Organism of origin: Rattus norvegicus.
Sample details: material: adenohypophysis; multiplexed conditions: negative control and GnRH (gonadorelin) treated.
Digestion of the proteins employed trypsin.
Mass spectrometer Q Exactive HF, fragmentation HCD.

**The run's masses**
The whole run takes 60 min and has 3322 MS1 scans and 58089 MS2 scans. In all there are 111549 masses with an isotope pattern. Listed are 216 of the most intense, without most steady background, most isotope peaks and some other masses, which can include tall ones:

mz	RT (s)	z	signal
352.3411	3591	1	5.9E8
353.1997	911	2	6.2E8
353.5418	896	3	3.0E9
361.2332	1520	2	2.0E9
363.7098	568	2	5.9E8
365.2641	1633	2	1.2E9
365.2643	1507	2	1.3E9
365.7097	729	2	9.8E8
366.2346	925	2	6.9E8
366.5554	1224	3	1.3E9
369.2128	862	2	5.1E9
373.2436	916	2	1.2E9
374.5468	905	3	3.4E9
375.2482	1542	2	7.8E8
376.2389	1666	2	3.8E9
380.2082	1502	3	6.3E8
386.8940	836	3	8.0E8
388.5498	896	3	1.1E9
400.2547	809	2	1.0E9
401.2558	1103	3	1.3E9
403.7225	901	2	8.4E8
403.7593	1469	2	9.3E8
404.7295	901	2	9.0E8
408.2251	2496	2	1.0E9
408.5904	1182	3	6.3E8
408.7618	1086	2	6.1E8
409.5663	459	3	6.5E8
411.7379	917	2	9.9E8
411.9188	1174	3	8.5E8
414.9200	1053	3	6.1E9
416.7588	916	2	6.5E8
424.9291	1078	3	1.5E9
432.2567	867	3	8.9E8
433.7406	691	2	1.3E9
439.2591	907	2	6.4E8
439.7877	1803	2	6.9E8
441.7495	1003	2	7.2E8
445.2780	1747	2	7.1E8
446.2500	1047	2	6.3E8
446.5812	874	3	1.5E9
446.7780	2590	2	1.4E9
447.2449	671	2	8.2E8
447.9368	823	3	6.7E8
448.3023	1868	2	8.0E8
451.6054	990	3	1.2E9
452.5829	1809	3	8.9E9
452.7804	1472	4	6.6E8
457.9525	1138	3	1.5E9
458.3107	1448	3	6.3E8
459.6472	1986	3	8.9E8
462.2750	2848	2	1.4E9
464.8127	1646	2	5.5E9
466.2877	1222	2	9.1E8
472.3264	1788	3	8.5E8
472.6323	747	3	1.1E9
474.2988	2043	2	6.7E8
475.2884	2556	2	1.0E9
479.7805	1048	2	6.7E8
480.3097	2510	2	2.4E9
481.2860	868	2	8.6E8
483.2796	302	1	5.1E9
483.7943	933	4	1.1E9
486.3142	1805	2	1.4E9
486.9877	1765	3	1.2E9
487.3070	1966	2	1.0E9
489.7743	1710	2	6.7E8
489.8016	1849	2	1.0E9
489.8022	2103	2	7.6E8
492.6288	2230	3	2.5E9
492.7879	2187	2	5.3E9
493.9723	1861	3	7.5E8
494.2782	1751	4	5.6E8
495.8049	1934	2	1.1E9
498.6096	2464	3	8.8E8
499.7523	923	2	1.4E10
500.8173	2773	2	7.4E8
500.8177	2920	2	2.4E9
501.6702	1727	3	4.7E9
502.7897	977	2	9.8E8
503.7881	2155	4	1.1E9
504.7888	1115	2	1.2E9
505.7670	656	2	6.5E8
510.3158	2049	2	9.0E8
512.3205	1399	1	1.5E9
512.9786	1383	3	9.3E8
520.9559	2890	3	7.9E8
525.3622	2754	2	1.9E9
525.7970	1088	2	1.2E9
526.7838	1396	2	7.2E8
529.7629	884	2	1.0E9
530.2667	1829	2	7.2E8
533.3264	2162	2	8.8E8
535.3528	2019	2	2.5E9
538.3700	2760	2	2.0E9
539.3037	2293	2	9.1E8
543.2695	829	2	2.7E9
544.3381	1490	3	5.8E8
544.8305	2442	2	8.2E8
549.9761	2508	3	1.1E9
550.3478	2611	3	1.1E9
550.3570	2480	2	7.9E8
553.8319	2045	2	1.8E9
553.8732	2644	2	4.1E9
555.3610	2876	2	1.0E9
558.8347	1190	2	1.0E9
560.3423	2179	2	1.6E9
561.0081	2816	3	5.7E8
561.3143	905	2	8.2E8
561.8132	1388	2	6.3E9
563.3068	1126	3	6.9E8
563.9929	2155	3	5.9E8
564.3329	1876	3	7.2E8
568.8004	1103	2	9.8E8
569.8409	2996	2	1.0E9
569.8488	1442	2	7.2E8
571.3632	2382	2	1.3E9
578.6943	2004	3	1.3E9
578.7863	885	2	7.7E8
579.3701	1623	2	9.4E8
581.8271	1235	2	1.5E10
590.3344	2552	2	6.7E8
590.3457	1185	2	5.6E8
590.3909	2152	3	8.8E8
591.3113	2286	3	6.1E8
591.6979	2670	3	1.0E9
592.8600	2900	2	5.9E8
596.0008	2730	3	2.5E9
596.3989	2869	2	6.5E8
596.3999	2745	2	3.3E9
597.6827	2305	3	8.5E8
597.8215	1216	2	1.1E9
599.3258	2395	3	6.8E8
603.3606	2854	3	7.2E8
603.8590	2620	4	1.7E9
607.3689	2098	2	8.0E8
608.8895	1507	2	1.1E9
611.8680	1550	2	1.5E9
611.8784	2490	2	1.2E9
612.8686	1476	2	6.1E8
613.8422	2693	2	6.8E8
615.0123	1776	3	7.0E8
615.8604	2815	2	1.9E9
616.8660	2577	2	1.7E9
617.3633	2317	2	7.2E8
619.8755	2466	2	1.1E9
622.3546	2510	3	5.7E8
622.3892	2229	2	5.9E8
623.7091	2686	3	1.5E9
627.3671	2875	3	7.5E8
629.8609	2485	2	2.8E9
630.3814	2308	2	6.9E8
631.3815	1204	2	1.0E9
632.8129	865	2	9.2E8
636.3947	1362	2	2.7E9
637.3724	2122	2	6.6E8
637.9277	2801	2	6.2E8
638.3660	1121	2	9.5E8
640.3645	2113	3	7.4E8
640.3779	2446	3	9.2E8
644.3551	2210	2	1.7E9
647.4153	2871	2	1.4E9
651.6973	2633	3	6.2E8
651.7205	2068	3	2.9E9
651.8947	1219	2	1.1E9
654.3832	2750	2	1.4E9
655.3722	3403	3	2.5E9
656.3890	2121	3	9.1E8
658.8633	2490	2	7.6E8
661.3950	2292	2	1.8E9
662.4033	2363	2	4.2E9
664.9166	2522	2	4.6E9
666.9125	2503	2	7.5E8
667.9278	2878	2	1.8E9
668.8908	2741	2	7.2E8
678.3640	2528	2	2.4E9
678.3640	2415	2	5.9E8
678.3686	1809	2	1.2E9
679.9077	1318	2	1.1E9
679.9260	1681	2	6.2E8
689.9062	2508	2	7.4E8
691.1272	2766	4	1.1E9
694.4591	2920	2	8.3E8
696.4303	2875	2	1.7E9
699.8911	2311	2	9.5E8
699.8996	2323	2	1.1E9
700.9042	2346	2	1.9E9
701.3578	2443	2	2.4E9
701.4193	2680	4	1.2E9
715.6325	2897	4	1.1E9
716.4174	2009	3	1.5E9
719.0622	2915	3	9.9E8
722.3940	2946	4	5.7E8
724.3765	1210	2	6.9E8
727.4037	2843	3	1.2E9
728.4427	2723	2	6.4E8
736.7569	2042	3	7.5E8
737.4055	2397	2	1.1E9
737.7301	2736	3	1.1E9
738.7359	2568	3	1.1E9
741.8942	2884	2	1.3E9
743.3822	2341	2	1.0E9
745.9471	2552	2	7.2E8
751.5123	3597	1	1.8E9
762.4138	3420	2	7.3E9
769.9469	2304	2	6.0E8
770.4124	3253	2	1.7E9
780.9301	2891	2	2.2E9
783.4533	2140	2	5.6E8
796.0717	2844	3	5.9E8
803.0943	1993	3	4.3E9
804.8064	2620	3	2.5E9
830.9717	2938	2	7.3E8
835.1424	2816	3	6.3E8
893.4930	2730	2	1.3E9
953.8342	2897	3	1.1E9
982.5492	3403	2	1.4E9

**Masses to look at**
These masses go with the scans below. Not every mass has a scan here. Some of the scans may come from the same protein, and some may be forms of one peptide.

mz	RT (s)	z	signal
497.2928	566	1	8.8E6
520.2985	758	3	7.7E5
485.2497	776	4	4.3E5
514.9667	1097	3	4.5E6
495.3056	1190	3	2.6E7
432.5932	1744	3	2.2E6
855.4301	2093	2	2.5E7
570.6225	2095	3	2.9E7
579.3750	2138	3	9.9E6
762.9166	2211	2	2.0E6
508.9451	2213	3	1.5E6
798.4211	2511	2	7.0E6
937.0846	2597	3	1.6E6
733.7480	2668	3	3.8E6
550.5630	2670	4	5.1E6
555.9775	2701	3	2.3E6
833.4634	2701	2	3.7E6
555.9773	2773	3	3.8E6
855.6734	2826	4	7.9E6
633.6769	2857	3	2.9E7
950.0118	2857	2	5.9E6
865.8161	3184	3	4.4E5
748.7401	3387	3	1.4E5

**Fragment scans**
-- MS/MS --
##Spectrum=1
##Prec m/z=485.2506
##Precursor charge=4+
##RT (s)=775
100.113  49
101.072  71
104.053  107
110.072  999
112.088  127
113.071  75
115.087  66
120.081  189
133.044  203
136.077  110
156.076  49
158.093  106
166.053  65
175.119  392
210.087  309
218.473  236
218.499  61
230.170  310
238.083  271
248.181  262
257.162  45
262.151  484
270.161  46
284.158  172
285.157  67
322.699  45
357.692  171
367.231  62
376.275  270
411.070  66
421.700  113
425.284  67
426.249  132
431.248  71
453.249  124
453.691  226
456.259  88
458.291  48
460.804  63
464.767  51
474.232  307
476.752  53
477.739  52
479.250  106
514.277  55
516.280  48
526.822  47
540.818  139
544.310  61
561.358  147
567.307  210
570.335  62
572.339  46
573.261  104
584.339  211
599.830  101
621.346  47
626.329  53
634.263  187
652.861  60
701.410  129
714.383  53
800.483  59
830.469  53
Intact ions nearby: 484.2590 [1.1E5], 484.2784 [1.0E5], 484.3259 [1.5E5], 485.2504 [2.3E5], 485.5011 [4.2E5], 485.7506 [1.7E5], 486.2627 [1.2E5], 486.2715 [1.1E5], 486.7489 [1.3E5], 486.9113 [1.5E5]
Peak labels: 175.119 = y1 | 262.151 = y2 | 474.232 = y4 | 634.263 = y5 | 425.284 = b3^2+ | 460.804 = b4^2+ | 540.818 = b5^2+ | 584.339 = b6^2+ | 652.861 = b7^2+ | 158.093 = y1-17 | 110.072 = H immonium | 112.088 = R-17 immonium | 133.044 = C(cam) immonium | 136.077 = Y immonium | 230.170 = whole tag
Best candidate: [+229.1629]-K[+229.1629]VYAC[+57.0215]SHC[+57.0215]PDSR (secure, 99%)
Source protein: Zinc finger protein 532 (Zfp532, A0A0G2JZQ5)

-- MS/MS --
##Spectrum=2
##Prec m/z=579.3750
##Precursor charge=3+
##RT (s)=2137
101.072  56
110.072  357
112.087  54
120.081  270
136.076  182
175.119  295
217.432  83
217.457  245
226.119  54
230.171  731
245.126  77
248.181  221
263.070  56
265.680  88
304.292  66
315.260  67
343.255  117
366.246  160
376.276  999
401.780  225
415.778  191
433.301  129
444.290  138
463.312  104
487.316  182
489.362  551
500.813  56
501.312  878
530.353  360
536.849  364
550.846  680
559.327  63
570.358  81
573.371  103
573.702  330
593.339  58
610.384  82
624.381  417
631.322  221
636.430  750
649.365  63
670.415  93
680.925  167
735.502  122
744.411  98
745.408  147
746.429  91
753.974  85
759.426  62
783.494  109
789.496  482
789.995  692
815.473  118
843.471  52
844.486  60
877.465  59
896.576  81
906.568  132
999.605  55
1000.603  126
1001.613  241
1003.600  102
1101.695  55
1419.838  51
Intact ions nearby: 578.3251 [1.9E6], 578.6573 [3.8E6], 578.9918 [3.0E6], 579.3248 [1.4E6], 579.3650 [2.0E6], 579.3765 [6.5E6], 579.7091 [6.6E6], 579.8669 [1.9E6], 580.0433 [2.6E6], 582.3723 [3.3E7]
Peak labels: 376.276 = y1 | 489.362 = y2 | 636.430 = y3 | 735.502 = y4 | 906.568 = y6 | 366.246 = b3^2+ | 415.778 = b4^2+ | 444.290 = b5^2+ | 1001.613 = b6 | 501.312 = b6^2+ | 550.846 = b7^2+ | 624.381 = b8^2+ | 680.925 = b9^2+ | 573.371 = precursor-18^3+ | 573.702 = precursor-17^3+ | 120.081 = F immonium | 230.171 = whole tag
Best candidate: [+229.1629]-K[+229.1629]SGVGNVFIK[+229.1629] (secure, 99%)
Source protein: Polyadenylate-binding protein (Pabpc4, G3V9N0)

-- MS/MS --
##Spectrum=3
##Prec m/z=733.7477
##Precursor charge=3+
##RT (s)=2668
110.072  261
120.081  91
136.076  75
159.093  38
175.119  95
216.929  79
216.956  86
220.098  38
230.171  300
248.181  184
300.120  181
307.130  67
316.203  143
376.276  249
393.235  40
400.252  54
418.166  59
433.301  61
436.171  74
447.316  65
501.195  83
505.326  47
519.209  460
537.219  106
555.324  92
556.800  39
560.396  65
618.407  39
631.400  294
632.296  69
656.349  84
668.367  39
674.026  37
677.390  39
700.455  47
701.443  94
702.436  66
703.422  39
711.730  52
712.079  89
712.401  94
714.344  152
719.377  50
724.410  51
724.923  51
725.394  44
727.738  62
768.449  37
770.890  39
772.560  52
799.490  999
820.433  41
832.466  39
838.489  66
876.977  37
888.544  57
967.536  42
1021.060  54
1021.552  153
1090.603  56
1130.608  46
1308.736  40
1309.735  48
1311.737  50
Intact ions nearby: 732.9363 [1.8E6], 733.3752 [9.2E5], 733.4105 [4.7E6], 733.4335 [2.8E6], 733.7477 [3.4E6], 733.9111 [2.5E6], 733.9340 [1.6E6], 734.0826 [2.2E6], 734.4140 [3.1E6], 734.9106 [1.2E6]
Peak labels: 376.276 = y1 | 447.316 = y2 | 560.396 = y3 | 772.560 = y5 | 555.324 = y8^2+ | 656.349 = y10^2+ | 888.544 = b3 | 1090.603 = b5 | 714.344 = b8^2+ | 770.890 = b9^2+ | 820.433 = b10^2+ | 876.977 = b11^2+ | 727.738 = precursor-18^3+ | 159.093 = W immonium | 230.171 = whole tag
Best candidate: [+229.1629]-WK[+229.1629]DSDEADLVLAK[+229.1629] + a sodium ion in place of a proton (+21.982 Da) (site open) (probable, 90%)
Source protein: Chromobox 3 (Cbx3, Q5RJK5)

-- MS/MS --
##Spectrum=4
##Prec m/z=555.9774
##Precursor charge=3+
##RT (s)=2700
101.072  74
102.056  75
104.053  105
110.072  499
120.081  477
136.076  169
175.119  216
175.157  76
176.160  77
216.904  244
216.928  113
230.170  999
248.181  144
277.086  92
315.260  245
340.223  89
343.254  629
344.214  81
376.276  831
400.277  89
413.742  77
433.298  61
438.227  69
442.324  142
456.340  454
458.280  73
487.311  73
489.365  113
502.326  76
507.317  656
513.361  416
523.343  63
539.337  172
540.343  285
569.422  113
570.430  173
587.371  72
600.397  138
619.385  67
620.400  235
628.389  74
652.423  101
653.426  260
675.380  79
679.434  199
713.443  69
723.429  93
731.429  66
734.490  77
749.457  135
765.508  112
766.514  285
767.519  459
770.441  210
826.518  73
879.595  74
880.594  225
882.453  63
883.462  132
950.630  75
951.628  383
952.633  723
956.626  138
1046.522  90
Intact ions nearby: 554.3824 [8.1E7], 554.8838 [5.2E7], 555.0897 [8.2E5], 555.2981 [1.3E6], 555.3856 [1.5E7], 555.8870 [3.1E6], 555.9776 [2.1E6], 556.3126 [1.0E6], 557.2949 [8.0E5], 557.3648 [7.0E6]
Peak labels: 376.276 = y1 | 507.317 = y2 | 620.400 = y3 | 343.254 = b1 | 456.340 = b2 | 513.361 = b3 | 770.441 = b5 | 1046.522 = b7 | 731.429 = y4-18 | 315.260 = a1 | 102.056 = E immonium | 104.053 = M immonium | 230.170 = whole tag
Best candidate: [+229.1629]-LLGPC[+57.0215]M[+15.9949]EIMK[+229.1629] (secure, 99%)
Source protein: cAMP-dependent protein kinase type II-beta regulatory subunit (Prkar2b, P12369)

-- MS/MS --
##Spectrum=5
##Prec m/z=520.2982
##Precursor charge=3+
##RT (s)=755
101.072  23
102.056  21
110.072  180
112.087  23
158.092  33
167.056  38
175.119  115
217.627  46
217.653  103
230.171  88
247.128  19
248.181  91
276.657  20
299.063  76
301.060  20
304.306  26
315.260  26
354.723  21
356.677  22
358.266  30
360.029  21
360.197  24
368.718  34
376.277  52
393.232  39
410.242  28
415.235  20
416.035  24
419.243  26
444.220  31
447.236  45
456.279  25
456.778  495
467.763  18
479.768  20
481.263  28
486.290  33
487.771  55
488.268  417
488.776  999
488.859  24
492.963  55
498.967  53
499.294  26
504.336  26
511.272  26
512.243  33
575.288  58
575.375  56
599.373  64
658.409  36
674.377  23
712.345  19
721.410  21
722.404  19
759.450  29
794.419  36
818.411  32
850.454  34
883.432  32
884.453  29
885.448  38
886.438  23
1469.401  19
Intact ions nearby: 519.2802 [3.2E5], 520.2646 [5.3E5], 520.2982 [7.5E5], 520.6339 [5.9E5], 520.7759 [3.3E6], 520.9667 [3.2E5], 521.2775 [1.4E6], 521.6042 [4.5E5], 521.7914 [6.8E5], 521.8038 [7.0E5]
Peak labels: 376.277 = y1 | 504.336 = y2 | 575.375 = y3 | 722.404 = y4 | 486.290 = b2 | 599.373 = b3 | 368.718 = b4^2+ | 419.243 = b5^2+ | 358.266 = y1-18 | 658.409 = y4-64 | 410.242 = b5-18^2+ | 498.967 = precursor-64^3+ | 101.072 = Q immonium | 110.072 = H immonium | 230.171 = whole tag
Best candidate: [+229.1629]-QQLHTM[+15.9949]AQK[+229.1629] (probable, 90%)
Source protein: Sin3A associated protein 130 (Sap130, A0ABK0MAF5)

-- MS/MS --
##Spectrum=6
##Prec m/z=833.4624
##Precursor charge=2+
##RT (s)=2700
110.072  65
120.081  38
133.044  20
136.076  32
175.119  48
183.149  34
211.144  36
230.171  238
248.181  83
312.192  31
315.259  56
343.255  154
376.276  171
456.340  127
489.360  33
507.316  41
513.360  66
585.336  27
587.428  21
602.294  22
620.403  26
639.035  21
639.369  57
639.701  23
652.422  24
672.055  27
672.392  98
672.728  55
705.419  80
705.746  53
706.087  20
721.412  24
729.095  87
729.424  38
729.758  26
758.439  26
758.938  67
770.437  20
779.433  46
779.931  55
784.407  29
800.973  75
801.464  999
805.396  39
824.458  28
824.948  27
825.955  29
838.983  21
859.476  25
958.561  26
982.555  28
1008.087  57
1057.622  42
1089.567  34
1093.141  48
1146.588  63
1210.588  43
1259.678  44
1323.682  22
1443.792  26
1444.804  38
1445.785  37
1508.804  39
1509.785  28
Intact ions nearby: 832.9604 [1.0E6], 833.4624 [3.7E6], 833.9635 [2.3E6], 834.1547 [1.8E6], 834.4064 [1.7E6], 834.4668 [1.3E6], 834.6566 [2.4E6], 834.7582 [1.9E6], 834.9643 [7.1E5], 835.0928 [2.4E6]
The same neutral mass as scan 4, at another charge and at about the same time. Recurring here: scan 4's b1, b2, b3, b5, y1, y2 and y3.
Peak labels: 376.276 = y1 | 507.316 = y2 | 620.403 = y3 | 1210.588 = y8 | 1323.682 = y9 | 343.255 = b1 | 456.340 = b2 | 513.360 = b3 | 770.437 = b5 | 1089.567 = y7-64 | 1146.588 = y8-64 | 1259.678 = y9-64 | 315.259 = a1 | 801.464 = precursor-64^2+ | 824.458 = precursor-18^2+ | 824.948 = precursor-17^2+ | 133.044 = C(cam) immonium | 230.171 = whole tag
Best candidate: [+229.1629]-LLGPC[+57.0215]M[+15.9949]EIMK[+229.1629] (secure, 99%)
Source protein: cAMP-dependent protein kinase type II-beta regulatory subunit (Prkar2b, P12369)

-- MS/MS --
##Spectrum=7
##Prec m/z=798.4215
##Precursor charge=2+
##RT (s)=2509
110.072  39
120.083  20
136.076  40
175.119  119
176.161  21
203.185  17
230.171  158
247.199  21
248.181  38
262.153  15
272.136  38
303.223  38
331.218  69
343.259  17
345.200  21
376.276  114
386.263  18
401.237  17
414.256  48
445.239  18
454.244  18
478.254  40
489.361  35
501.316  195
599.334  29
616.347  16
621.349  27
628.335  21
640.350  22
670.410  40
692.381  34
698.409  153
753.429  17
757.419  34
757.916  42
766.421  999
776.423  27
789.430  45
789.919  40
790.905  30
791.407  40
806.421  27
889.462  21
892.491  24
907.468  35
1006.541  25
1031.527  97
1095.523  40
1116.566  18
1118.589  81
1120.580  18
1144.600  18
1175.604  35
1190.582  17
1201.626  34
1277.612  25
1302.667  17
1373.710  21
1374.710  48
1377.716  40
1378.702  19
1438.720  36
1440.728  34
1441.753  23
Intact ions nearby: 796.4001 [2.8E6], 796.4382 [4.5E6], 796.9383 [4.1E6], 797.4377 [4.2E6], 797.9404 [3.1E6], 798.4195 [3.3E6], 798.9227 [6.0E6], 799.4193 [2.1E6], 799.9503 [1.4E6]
Peak labels: 175.119 = y1 | 501.316 = y4 | 616.347 = y5 | 892.491 = y7 | 1118.589 = y9 | 331.218 = b1 | 478.254 = b2 | 1095.523 = b7 | 272.136 = y2-17 | 1201.626 = y10-64 | 414.256 = b2-64 | 640.350 = b4-64 | 1031.527 = b7-64 | 303.223 = a1 | 766.421 = precursor-64^2+ | 136.076 = Y immonium | 230.171 = whole tag
Best candidate: [+229.1629]-TM[+15.9949]PELYDLVNR (secure, 99%)
Source protein: Tissue alpha-L-fucosidase (Fuca1, P17164)

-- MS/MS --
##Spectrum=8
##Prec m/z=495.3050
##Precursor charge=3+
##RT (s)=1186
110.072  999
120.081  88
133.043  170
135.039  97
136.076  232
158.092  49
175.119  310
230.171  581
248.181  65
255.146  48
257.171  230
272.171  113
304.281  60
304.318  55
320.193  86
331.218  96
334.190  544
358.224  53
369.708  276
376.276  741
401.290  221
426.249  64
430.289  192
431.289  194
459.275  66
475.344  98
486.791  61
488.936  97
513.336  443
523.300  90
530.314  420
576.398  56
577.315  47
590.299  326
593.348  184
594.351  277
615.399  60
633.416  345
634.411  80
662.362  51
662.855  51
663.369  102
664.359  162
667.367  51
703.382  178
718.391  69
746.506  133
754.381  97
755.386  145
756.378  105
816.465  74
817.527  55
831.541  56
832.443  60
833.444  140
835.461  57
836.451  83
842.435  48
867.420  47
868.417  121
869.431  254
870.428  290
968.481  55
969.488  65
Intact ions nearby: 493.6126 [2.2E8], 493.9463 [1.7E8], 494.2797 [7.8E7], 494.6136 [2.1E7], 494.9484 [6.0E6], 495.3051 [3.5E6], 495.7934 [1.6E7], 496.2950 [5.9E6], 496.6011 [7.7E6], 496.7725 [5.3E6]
Peak labels: 376.276 = y1 | 475.344 = y2 | 576.398 = y3 | 633.416 = y4 | 746.506 = y5 | 817.527 = y6 | 459.275 = b3 | 530.314 = b4 | 667.367 = b5 | 334.190 = b5^2+ | 369.708 = b6^2+ | 426.249 = b7^2+ | 615.399 = y4-18 | 110.072 = H immonium | 230.171 = whole tag
Best candidate: [+229.1629]-AASAHAIGTVK[+229.1629] (secure, 99%)
Source protein: cAMP-dependent protein kinase type II-beta regulatory subunit (Prkar2b, P12369)

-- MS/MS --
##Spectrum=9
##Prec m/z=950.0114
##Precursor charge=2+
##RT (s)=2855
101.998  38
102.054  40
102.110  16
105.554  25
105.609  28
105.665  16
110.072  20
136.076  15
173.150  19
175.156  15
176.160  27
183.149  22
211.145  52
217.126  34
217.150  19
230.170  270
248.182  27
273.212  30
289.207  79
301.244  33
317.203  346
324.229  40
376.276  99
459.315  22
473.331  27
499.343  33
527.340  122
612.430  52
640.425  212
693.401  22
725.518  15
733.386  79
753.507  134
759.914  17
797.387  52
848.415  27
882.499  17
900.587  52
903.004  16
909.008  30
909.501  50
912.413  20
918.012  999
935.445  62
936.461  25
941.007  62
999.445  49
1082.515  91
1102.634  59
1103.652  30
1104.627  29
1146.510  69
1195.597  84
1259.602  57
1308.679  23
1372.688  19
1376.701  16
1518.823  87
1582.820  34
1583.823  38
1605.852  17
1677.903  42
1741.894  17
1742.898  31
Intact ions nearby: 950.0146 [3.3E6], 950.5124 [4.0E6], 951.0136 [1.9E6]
Peak labels: 376.276 = y1 | 797.387 = y4 | 912.413 = y5 | 999.445 = y6 | 1146.510 = y7 | 1259.602 = y8 | 1372.688 = y9 | 1582.820 = y11 | 317.203 = b1 | 527.340 = b3 | 640.425 = b4 | 753.507 = b5 | 1102.634 = b8 | 1376.701 = b10 | 459.315 = y2-64 | 733.386 = y4-64 | 848.415 = y5-64 | 935.445 = y6-64 | 1082.515 = y7-64 | 1195.597 = y8-64 | 1308.679 = y9-64 | 1518.823 = y11-64 | 289.207 = a1 | 499.343 = a3 | 612.430 = a4 | 725.518 = a5 | 918.012 = precursor-64^2+ | 941.007 = precursor-18^2+ | 324.229 = internal PLI | 230.170 = whole tag | 1583.823 = y11 M+1
Best candidate: [+229.1629]-SPLIIFSDC[+57.0215]NM[+15.9949]K[+229.1629] (secure, 99%)
Source protein: 4-trimethylaminobutyraldehyde dehydrogenase (Aldh9a1, Q9JLJ3)

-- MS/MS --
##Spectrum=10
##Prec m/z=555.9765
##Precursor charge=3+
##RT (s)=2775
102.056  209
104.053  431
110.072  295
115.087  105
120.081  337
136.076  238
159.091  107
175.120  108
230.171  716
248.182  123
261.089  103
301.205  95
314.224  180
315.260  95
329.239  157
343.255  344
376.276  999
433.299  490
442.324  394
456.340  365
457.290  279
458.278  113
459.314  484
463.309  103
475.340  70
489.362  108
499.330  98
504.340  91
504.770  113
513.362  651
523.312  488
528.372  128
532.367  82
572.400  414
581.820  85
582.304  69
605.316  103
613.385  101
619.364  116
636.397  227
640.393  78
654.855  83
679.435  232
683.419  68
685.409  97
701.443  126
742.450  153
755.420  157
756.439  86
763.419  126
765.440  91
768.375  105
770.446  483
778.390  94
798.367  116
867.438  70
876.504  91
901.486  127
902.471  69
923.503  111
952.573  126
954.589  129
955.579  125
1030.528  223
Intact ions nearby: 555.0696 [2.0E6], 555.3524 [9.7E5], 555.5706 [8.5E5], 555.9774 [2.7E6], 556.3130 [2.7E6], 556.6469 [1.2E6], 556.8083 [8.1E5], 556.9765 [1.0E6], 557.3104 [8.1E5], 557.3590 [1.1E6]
Same neutral mass as scan 6, in a different charge state. A modification may sit on another residue here, which would move the fragments between the two sites. The peaks in common include that scan's b1, b2, b3, b5 and y1.
Peak labels: 376.276 = y1 | 523.312 = y2 | 636.397 = y3 | 765.440 = y4 | 343.255 = b1 | 456.340 = b2 | 513.362 = b3 | 770.446 = b5 | 901.486 = b6 | 1030.528 = b7 | 459.314 = y2-64 | 572.400 = y3-64 | 619.364 = y3-17 | 701.443 = y4-64 | 315.260 = a1 | 742.450 = a5 | 102.056 = E immonium | 104.053 = M immonium | 230.171 = whole tag
Best candidate: [+229.1629]-LLGPC[+57.0215]MEIM[+15.9949]K[+229.1629] (secure, 99%)
Source protein: cAMP-dependent protein kinase type II-beta regulatory subunit (Prkar2b, P12369)

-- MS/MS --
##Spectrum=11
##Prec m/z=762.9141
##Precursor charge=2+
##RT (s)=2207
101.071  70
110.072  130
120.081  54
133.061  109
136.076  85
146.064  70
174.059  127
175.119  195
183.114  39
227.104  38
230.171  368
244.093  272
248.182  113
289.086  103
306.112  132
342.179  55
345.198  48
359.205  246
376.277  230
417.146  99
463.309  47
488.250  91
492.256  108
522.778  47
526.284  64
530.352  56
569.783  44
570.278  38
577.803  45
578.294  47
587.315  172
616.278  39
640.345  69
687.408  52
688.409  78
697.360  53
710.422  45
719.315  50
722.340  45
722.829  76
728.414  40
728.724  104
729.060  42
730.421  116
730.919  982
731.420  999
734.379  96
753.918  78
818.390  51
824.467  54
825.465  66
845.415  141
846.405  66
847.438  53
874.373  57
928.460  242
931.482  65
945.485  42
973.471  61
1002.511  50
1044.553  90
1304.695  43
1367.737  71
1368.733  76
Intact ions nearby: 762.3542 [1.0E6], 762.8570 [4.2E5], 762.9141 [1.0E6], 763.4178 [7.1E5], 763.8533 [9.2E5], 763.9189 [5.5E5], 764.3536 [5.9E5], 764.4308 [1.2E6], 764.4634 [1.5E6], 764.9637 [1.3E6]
Peak labels: 376.277 = y1 | 345.198 = b1 | 719.315 = b4 | 818.390 = b5 | 931.482 = b6 | 1002.511 = b7 | 530.352 = y3-64 | 230.171 = whole tag
Best candidate: [+229.1629]-DMNEVLAM[+15.9949]K[+229.1629] (probable, 90%)
Source protein: Ankyrin repeat and MYND domain containing 2 (Ankmy2, A0ABK0LW01)

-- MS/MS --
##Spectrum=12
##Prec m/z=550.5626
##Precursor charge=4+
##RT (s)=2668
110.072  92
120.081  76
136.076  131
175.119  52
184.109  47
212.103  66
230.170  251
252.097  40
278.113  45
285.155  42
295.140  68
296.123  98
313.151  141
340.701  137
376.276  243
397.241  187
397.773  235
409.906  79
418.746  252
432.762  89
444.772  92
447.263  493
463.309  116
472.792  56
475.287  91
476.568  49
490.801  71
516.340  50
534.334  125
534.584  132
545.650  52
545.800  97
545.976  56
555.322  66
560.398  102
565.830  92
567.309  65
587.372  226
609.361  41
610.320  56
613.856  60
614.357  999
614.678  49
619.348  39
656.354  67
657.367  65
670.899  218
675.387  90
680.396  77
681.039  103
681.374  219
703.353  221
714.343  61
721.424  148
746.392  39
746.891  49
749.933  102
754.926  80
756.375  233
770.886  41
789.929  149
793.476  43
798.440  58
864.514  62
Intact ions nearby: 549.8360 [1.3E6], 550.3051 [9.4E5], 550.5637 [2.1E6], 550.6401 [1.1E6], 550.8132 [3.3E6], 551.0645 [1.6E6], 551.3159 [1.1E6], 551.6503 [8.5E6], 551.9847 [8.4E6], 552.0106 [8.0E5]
Peak labels: 376.276 = y1 | 560.398 = y3 | 490.801 = y7^2+ | 555.322 = y8^2+ | 656.354 = y10^2+ | 444.772 = b3^2+ | 545.800 = b5^2+ | 610.320 = b6^2+ | 714.343 = b8^2+ | 770.886 = b9^2+ | 230.170 = whole tag
Best candidate: [+229.1629]-WK[+229.1629]DSDEADLVLAK[+229.1629] with a sodium ion in place of a proton (+21.982 Da); the site is not settled (uncertain, 40%)
Source protein: Chromobox 3 (Cbx3, Q5RJK5), if the peptide is right

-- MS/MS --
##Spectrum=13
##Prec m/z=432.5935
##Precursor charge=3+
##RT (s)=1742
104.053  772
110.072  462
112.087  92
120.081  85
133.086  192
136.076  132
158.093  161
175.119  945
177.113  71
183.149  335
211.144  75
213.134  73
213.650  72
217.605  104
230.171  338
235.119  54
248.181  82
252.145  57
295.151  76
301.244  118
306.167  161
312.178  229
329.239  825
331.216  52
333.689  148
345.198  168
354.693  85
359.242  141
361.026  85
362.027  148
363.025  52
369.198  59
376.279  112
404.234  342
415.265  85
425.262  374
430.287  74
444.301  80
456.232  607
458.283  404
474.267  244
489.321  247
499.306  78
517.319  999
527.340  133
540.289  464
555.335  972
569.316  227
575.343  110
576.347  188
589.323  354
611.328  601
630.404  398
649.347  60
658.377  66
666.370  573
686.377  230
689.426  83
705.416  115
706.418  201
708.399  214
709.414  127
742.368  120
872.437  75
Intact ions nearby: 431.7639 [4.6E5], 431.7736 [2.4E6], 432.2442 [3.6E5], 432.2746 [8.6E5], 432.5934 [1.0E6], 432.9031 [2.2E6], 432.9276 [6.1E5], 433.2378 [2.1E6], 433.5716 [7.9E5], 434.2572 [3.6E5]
Peak labels: 175.119 = y1 | 312.178 = y2 | 369.198 = y3 | 456.232 = y4 | 569.316 = y5 | 666.370 = y6 | 333.689 = y6^2+ | 404.234 = b2 | 517.319 = b3 | 630.404 = b4 | 158.093 = y1-17 | 295.151 = y2-17 | 649.347 = y6-17 | 499.306 = b3-18 | 489.321 = a3 | 110.072 = H immonium | 112.087 = R-17 immonium | 230.171 = whole tag
Best candidate: [+229.1629]-SSLIPISGHR (secure, 99%)
Source protein: Sin3A associated protein 130 (Sap130, A0ABK0MAF5)
Apparently also in the isolation window: [+229.1629]-VPEMADLHR [z=3] - 425.262 = y3 | 540.289 = y4 | 555.335 = b3 | 611.328 = y5 | 686.377 = b4 | 742.368 = y6 | 872.437 = b6

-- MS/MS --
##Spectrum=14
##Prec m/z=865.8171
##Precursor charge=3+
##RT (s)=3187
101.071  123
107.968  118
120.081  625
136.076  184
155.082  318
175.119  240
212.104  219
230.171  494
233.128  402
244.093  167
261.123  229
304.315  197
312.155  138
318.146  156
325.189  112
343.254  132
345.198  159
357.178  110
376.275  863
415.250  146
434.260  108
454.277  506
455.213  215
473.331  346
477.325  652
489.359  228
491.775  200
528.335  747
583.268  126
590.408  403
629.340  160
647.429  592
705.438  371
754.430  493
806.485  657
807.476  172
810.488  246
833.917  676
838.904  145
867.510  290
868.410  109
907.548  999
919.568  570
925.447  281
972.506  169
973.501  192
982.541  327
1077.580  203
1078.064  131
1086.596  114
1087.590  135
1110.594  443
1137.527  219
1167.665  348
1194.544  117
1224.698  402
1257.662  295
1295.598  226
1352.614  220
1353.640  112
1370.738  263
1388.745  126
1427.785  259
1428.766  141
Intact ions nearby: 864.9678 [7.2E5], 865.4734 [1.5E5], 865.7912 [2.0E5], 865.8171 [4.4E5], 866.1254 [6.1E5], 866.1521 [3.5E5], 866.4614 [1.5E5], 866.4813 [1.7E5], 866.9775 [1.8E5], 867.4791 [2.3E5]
Peak labels: 376.275 = y1 | 489.359 = y2 | 590.408 = y3 | 647.429 = y4 | 810.488 = y5 | 907.548 = y6 | 454.277 = y6^2+ | 1167.665 = y8 | 1224.698 = y9 | 415.250 = b2 | 528.335 = b3 | 754.430 = b5 | 867.510 = b6 | 982.541 = b7 | 1110.594 = b8 | 1257.662 = b9 | 1370.738 = b10 | 1427.785 = b11 | 155.082 = internal GP | 233.128 = internal PY-28 | 244.093 = internal DQ | 261.123 = internal PY | 318.146 = internal GPY | 325.189 = internal NLP | 357.178 = internal LDQ | 455.213 = internal PELD | 583.268 = internal PELDQ | 101.071 = Q immonium | 120.081 = F immonium | 136.076 = Y immonium | 230.171 = whole tag
Best candidate: [+229.1629]-ANLPELDQFLGPYPYGTLK[+229.1629] at M+1 (secure, 99%)
Source protein: Protein AAR2 homolog (Aar2, A0A0G2K0P7)

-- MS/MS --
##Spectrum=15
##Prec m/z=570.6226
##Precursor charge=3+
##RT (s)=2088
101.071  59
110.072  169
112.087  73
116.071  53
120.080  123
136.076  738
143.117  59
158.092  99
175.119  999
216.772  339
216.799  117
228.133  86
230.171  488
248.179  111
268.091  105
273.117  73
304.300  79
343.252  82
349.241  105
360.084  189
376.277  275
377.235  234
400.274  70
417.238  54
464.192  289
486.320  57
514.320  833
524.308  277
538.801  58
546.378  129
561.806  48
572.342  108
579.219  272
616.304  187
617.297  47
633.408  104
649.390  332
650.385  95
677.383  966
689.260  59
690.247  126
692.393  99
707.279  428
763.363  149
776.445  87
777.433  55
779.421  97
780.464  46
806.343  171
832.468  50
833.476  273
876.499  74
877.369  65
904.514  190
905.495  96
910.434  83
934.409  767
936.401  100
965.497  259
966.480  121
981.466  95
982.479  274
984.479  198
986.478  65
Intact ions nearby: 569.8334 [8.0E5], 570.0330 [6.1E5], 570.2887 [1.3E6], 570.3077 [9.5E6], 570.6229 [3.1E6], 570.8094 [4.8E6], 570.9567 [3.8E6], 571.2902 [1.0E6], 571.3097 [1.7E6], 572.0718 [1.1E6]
Peak labels: 175.119 = y1 | 464.192 = y3 | 579.219 = y4 | 707.279 = y5 | 806.343 = y6 | 877.369 = y7 | 934.409 = y8 | 343.252 = b1 | 400.274 = b2 | 514.320 = b3 | 677.383 = b4 | 776.445 = b5 | 833.476 = b6 | 904.514 = b7 | 158.092 = y1-17 | 689.260 = y5-18 | 690.247 = y5-17 | 486.320 = a3 | 649.390 = a4 | 228.133 = internal VQ | 101.071 = Q immonium | 112.087 = R-17 immonium | 136.076 = Y immonium | 230.171 = whole tag
Best candidate: [+229.1629]-LGNYVGAVQDC[+57.0215]ER (secure, 99%)
Source protein: Small glutamine-rich tetratricopeptide repeat-containing protein alpha (Sgta, O70593)

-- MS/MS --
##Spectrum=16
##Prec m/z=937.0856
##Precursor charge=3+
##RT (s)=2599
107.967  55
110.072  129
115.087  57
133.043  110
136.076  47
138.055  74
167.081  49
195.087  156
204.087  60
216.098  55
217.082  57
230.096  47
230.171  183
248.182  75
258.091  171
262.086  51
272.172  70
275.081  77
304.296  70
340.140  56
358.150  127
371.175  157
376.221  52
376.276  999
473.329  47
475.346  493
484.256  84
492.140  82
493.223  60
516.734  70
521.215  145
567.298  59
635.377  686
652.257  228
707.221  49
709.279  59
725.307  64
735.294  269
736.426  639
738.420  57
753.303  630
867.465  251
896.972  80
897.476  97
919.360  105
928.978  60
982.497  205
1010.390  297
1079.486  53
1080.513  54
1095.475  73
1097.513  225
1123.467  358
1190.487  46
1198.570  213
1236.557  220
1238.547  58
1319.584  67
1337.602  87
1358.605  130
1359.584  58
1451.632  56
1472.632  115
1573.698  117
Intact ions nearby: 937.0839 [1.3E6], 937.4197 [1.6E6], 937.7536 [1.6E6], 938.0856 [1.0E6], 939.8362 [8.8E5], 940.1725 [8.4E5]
Peak labels: 376.276 = y1 | 475.346 = y2 | 635.377 = y3 | 736.426 = y4 | 867.465 = y5 | 982.497 = y6 | 1097.513 = y7 | 1198.570 = y8 | 1358.605 = y9 | 1472.632 = y10 | 1573.698 = y11 | 1079.486 = y16^2+ | 195.087 = b2 | 358.150 = b3 | 521.215 = b4 | 652.257 = b5 | 753.303 = b6 | 1010.390 = b8 | 1123.467 = b9 | 1236.557 = b10 | 1337.602 = b11 | 1451.632 = b12 | 340.140 = b3-18 | 735.294 = b6-18 | 1319.584 = b11-18 | 493.223 = a4 | 725.307 = a6 | 1095.475 = a9 | 216.098 = internal TN | 217.082 = internal TD | 230.096 = internal PC[+57.0215]-28 | 258.091 = internal PC[+57.0215] | 262.086 = internal C[+57.0215]T | 275.081 = internal NC[+57.0215] | 371.175 = internal PC[+57.0215]I | 484.256 = internal PC[+57.0215]IL | 492.140 = internal C[+57.0215]TDD | 110.072 = H immonium | 133.043 = C(cam) immonium | 136.076 = Y immonium | 230.171 = whole tag
Best candidate: HGYYMTPC[+57.0215]ILTNC[+57.0215]TDDMTC[+57.0215]VK[+229.1629] (secure, 99%)
Source protein: 4-trimethylaminobutyraldehyde dehydrogenase (Aldh9a1, Q9JLJ3)

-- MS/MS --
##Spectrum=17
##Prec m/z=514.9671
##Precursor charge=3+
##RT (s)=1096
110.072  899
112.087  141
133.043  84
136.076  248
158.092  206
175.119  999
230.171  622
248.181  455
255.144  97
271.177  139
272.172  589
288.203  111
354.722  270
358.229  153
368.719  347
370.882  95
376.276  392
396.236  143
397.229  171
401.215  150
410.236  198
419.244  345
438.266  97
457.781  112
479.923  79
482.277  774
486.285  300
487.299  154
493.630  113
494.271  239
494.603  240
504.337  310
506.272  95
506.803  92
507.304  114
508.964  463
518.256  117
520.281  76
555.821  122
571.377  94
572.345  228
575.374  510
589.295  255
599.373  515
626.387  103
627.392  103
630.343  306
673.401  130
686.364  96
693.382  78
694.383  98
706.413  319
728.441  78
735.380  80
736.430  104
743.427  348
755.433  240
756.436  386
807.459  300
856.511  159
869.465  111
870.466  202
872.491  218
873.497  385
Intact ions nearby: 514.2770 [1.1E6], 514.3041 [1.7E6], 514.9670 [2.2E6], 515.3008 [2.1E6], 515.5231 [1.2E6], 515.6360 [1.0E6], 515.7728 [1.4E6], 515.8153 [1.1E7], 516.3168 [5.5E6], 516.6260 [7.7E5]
Relative to scan 5, this peptide measures about 15.99 Da lighter. The peaks in common include that scan's b2, b3, b4^2+, b5^2+, y1, y2 and y3. Moved by the same mass: scan 5's y4 to 706.413.
Peak labels: 376.276 = y1 | 504.337 = y2 | 575.374 = y3 | 706.413 = y4 | 807.459 = y5 | 358.229 = b1 | 486.285 = b2 | 599.373 = b3 | 736.430 = b4 | 368.719 = b4^2+ | 419.244 = b5^2+ | 520.281 = b7^2+ | 410.236 = b5-18^2+ | 571.377 = a3 | 508.964 = precursor-18^3+ | 110.072 = H immonium | 230.171 = whole tag
Best candidate: [+229.1629]-QQLHTMAQK[+229.1629] (secure, 99%)
Source protein: Sin3A associated protein 130 (Sap130, A0ABK0MAF5)

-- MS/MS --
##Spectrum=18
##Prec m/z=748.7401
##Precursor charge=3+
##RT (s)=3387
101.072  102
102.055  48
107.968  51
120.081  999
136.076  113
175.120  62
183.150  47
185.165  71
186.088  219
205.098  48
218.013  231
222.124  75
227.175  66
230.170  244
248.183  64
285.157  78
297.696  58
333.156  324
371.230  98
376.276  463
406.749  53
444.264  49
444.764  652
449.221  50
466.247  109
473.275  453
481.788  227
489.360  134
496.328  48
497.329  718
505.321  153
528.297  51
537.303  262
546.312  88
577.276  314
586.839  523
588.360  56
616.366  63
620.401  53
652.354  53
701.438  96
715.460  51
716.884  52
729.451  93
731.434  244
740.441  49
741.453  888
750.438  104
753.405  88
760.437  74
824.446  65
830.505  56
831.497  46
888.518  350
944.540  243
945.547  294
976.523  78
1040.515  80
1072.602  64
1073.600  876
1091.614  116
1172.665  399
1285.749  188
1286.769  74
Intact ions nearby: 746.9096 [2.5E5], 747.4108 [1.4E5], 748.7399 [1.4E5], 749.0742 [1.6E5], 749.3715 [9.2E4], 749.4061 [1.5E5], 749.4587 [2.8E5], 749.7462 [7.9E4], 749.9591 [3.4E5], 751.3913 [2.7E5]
Peak labels: 376.276 = y1 | 505.321 = y2 | 652.354 = y3 | 753.405 = y4 | 824.446 = y5 | 1040.515 = y7 | 616.366 = b3 | 729.451 = b4 | 830.505 = b5 | 944.540 = b6 | 1091.614 = b7 | 588.360 = y3-64 | 760.437 = y5-64 | 1073.600 = b7-18 | 102.055 = E immonium | 120.081 = F immonium | 230.170 = whole tag
Best candidate: [+229.1629]-WISLTNFISEATM[+15.9949]EK[+229.1629] (secure, 99%)
Source protein: Protein AAR2 homolog (Aar2, A0A0G2K0P7)

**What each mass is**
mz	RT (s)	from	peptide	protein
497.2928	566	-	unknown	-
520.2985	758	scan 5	[+229.1629]-QQLHTM[+15.9949]AQK[+229.1629]	Sap130
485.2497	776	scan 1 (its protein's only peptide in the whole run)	[+229.1629]-K[+229.1629]VYAC[+57.0215]SHC[+57.0215]PDSR	Zfp532 (rests on one peptide)
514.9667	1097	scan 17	[+229.1629]-QQLHTMAQK[+229.1629]	Sap130
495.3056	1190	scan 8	[+229.1629]-AASAHAIGTVK[+229.1629]	Prkar2b
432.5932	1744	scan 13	[+229.1629]-SSLIPISGHR	Sap130
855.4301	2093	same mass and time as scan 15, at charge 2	[+229.1629]-LGNYVGAVQDC[+57.0215]ER	Sgta
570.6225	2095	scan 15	[+229.1629]-LGNYVGAVQDC[+57.0215]ER	Sgta
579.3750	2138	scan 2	[+229.1629]-K[+229.1629]SGVGNVFIK[+229.1629]	Pabpc4
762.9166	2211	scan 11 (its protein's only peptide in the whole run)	[+229.1629]-DMNEVLAM[+15.9949]K[+229.1629]	Ankmy2 (rests on one peptide)
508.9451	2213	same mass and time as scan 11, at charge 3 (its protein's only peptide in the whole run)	[+229.1629]-DMNEVLAM[+15.9949]K[+229.1629]	Ankmy2 (rests on one peptide)
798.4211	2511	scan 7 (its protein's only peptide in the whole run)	[+229.1629]-TM[+15.9949]PELYDLVNR	Fuca1 (rests on one peptide)
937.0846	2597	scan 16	HGYYMTPC[+57.0215]ILTNC[+57.0215]TDDMTC[+57.0215]VK[+229.1629]	Aldh9a1
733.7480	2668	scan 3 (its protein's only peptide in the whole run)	[+229.1629]-WK[+229.1629]DSDEADLVLAK[+229.1629] and a sodium ion in place of a proton (+21.982 Da), position not fixed by the fragments	Cbx3 (rests on one peptide)
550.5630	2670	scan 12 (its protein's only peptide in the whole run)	[+229.1629]-WK[+229.1629]DSDEADLVLAK[+229.1629] plus a sodium ion in place of a proton (+21.982 Da), site not determined (only a guess)	Cbx3, if the peptide is right (rests on one peptide)
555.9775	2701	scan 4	[+229.1629]-LLGPC[+57.0215]M[+15.9949]EIMK[+229.1629]	Prkar2b
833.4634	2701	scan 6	[+229.1629]-LLGPC[+57.0215]M[+15.9949]EIMK[+229.1629]	Prkar2b
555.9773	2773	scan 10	[+229.1629]-LLGPC[+57.0215]MEIM[+15.9949]K[+229.1629]	Prkar2b
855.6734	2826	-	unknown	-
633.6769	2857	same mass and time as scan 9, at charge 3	[+229.1629]-SPLIIFSDC[+57.0215]NM[+15.9949]K[+229.1629]	Aldh9a1
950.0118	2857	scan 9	[+229.1629]-SPLIIFSDC[+57.0215]NM[+15.9949]K[+229.1629]	Aldh9a1
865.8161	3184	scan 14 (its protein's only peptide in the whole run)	[+229.1629]-ANLPELDQFLGPYPYGTLK[+229.1629] at M+1	Aar2 (rests on one peptide)
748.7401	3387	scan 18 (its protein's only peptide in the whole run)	[+229.1629]-WISLTNFISEATM[+15.9949]EK[+229.1629]	Aar2 (rests on one peptide)

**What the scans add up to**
- Scans 4, 6, 8 and 10: 2 peptides of cAMP-dependent protein kinase type II-beta regulatory subunit (Prkar2b, P12369). These scans cover residues 360-370 and 382-391 of its 416 residues.
- Scans 5, 13 and 17: 2 peptides of Sin3A associated protein 130 (Sap130, A0ABK0MAF5). These scans cover residues 345-353 and 442-451 of its 1071 residues.
- Scans 9 and 16: 2 peptides of 4-trimethylaminobutyraldehyde dehydrogenase (Aldh9a1, Q9JLJ3). These scans cover residues 259-270 and 369-389 of its 494 residues.
- Scans 14 and 18: 2 peptides of Protein AAR2 homolog (Aar2, A0A0G2K0P7). These scans cover residues 149-167 and 169-183 of its 420 residues.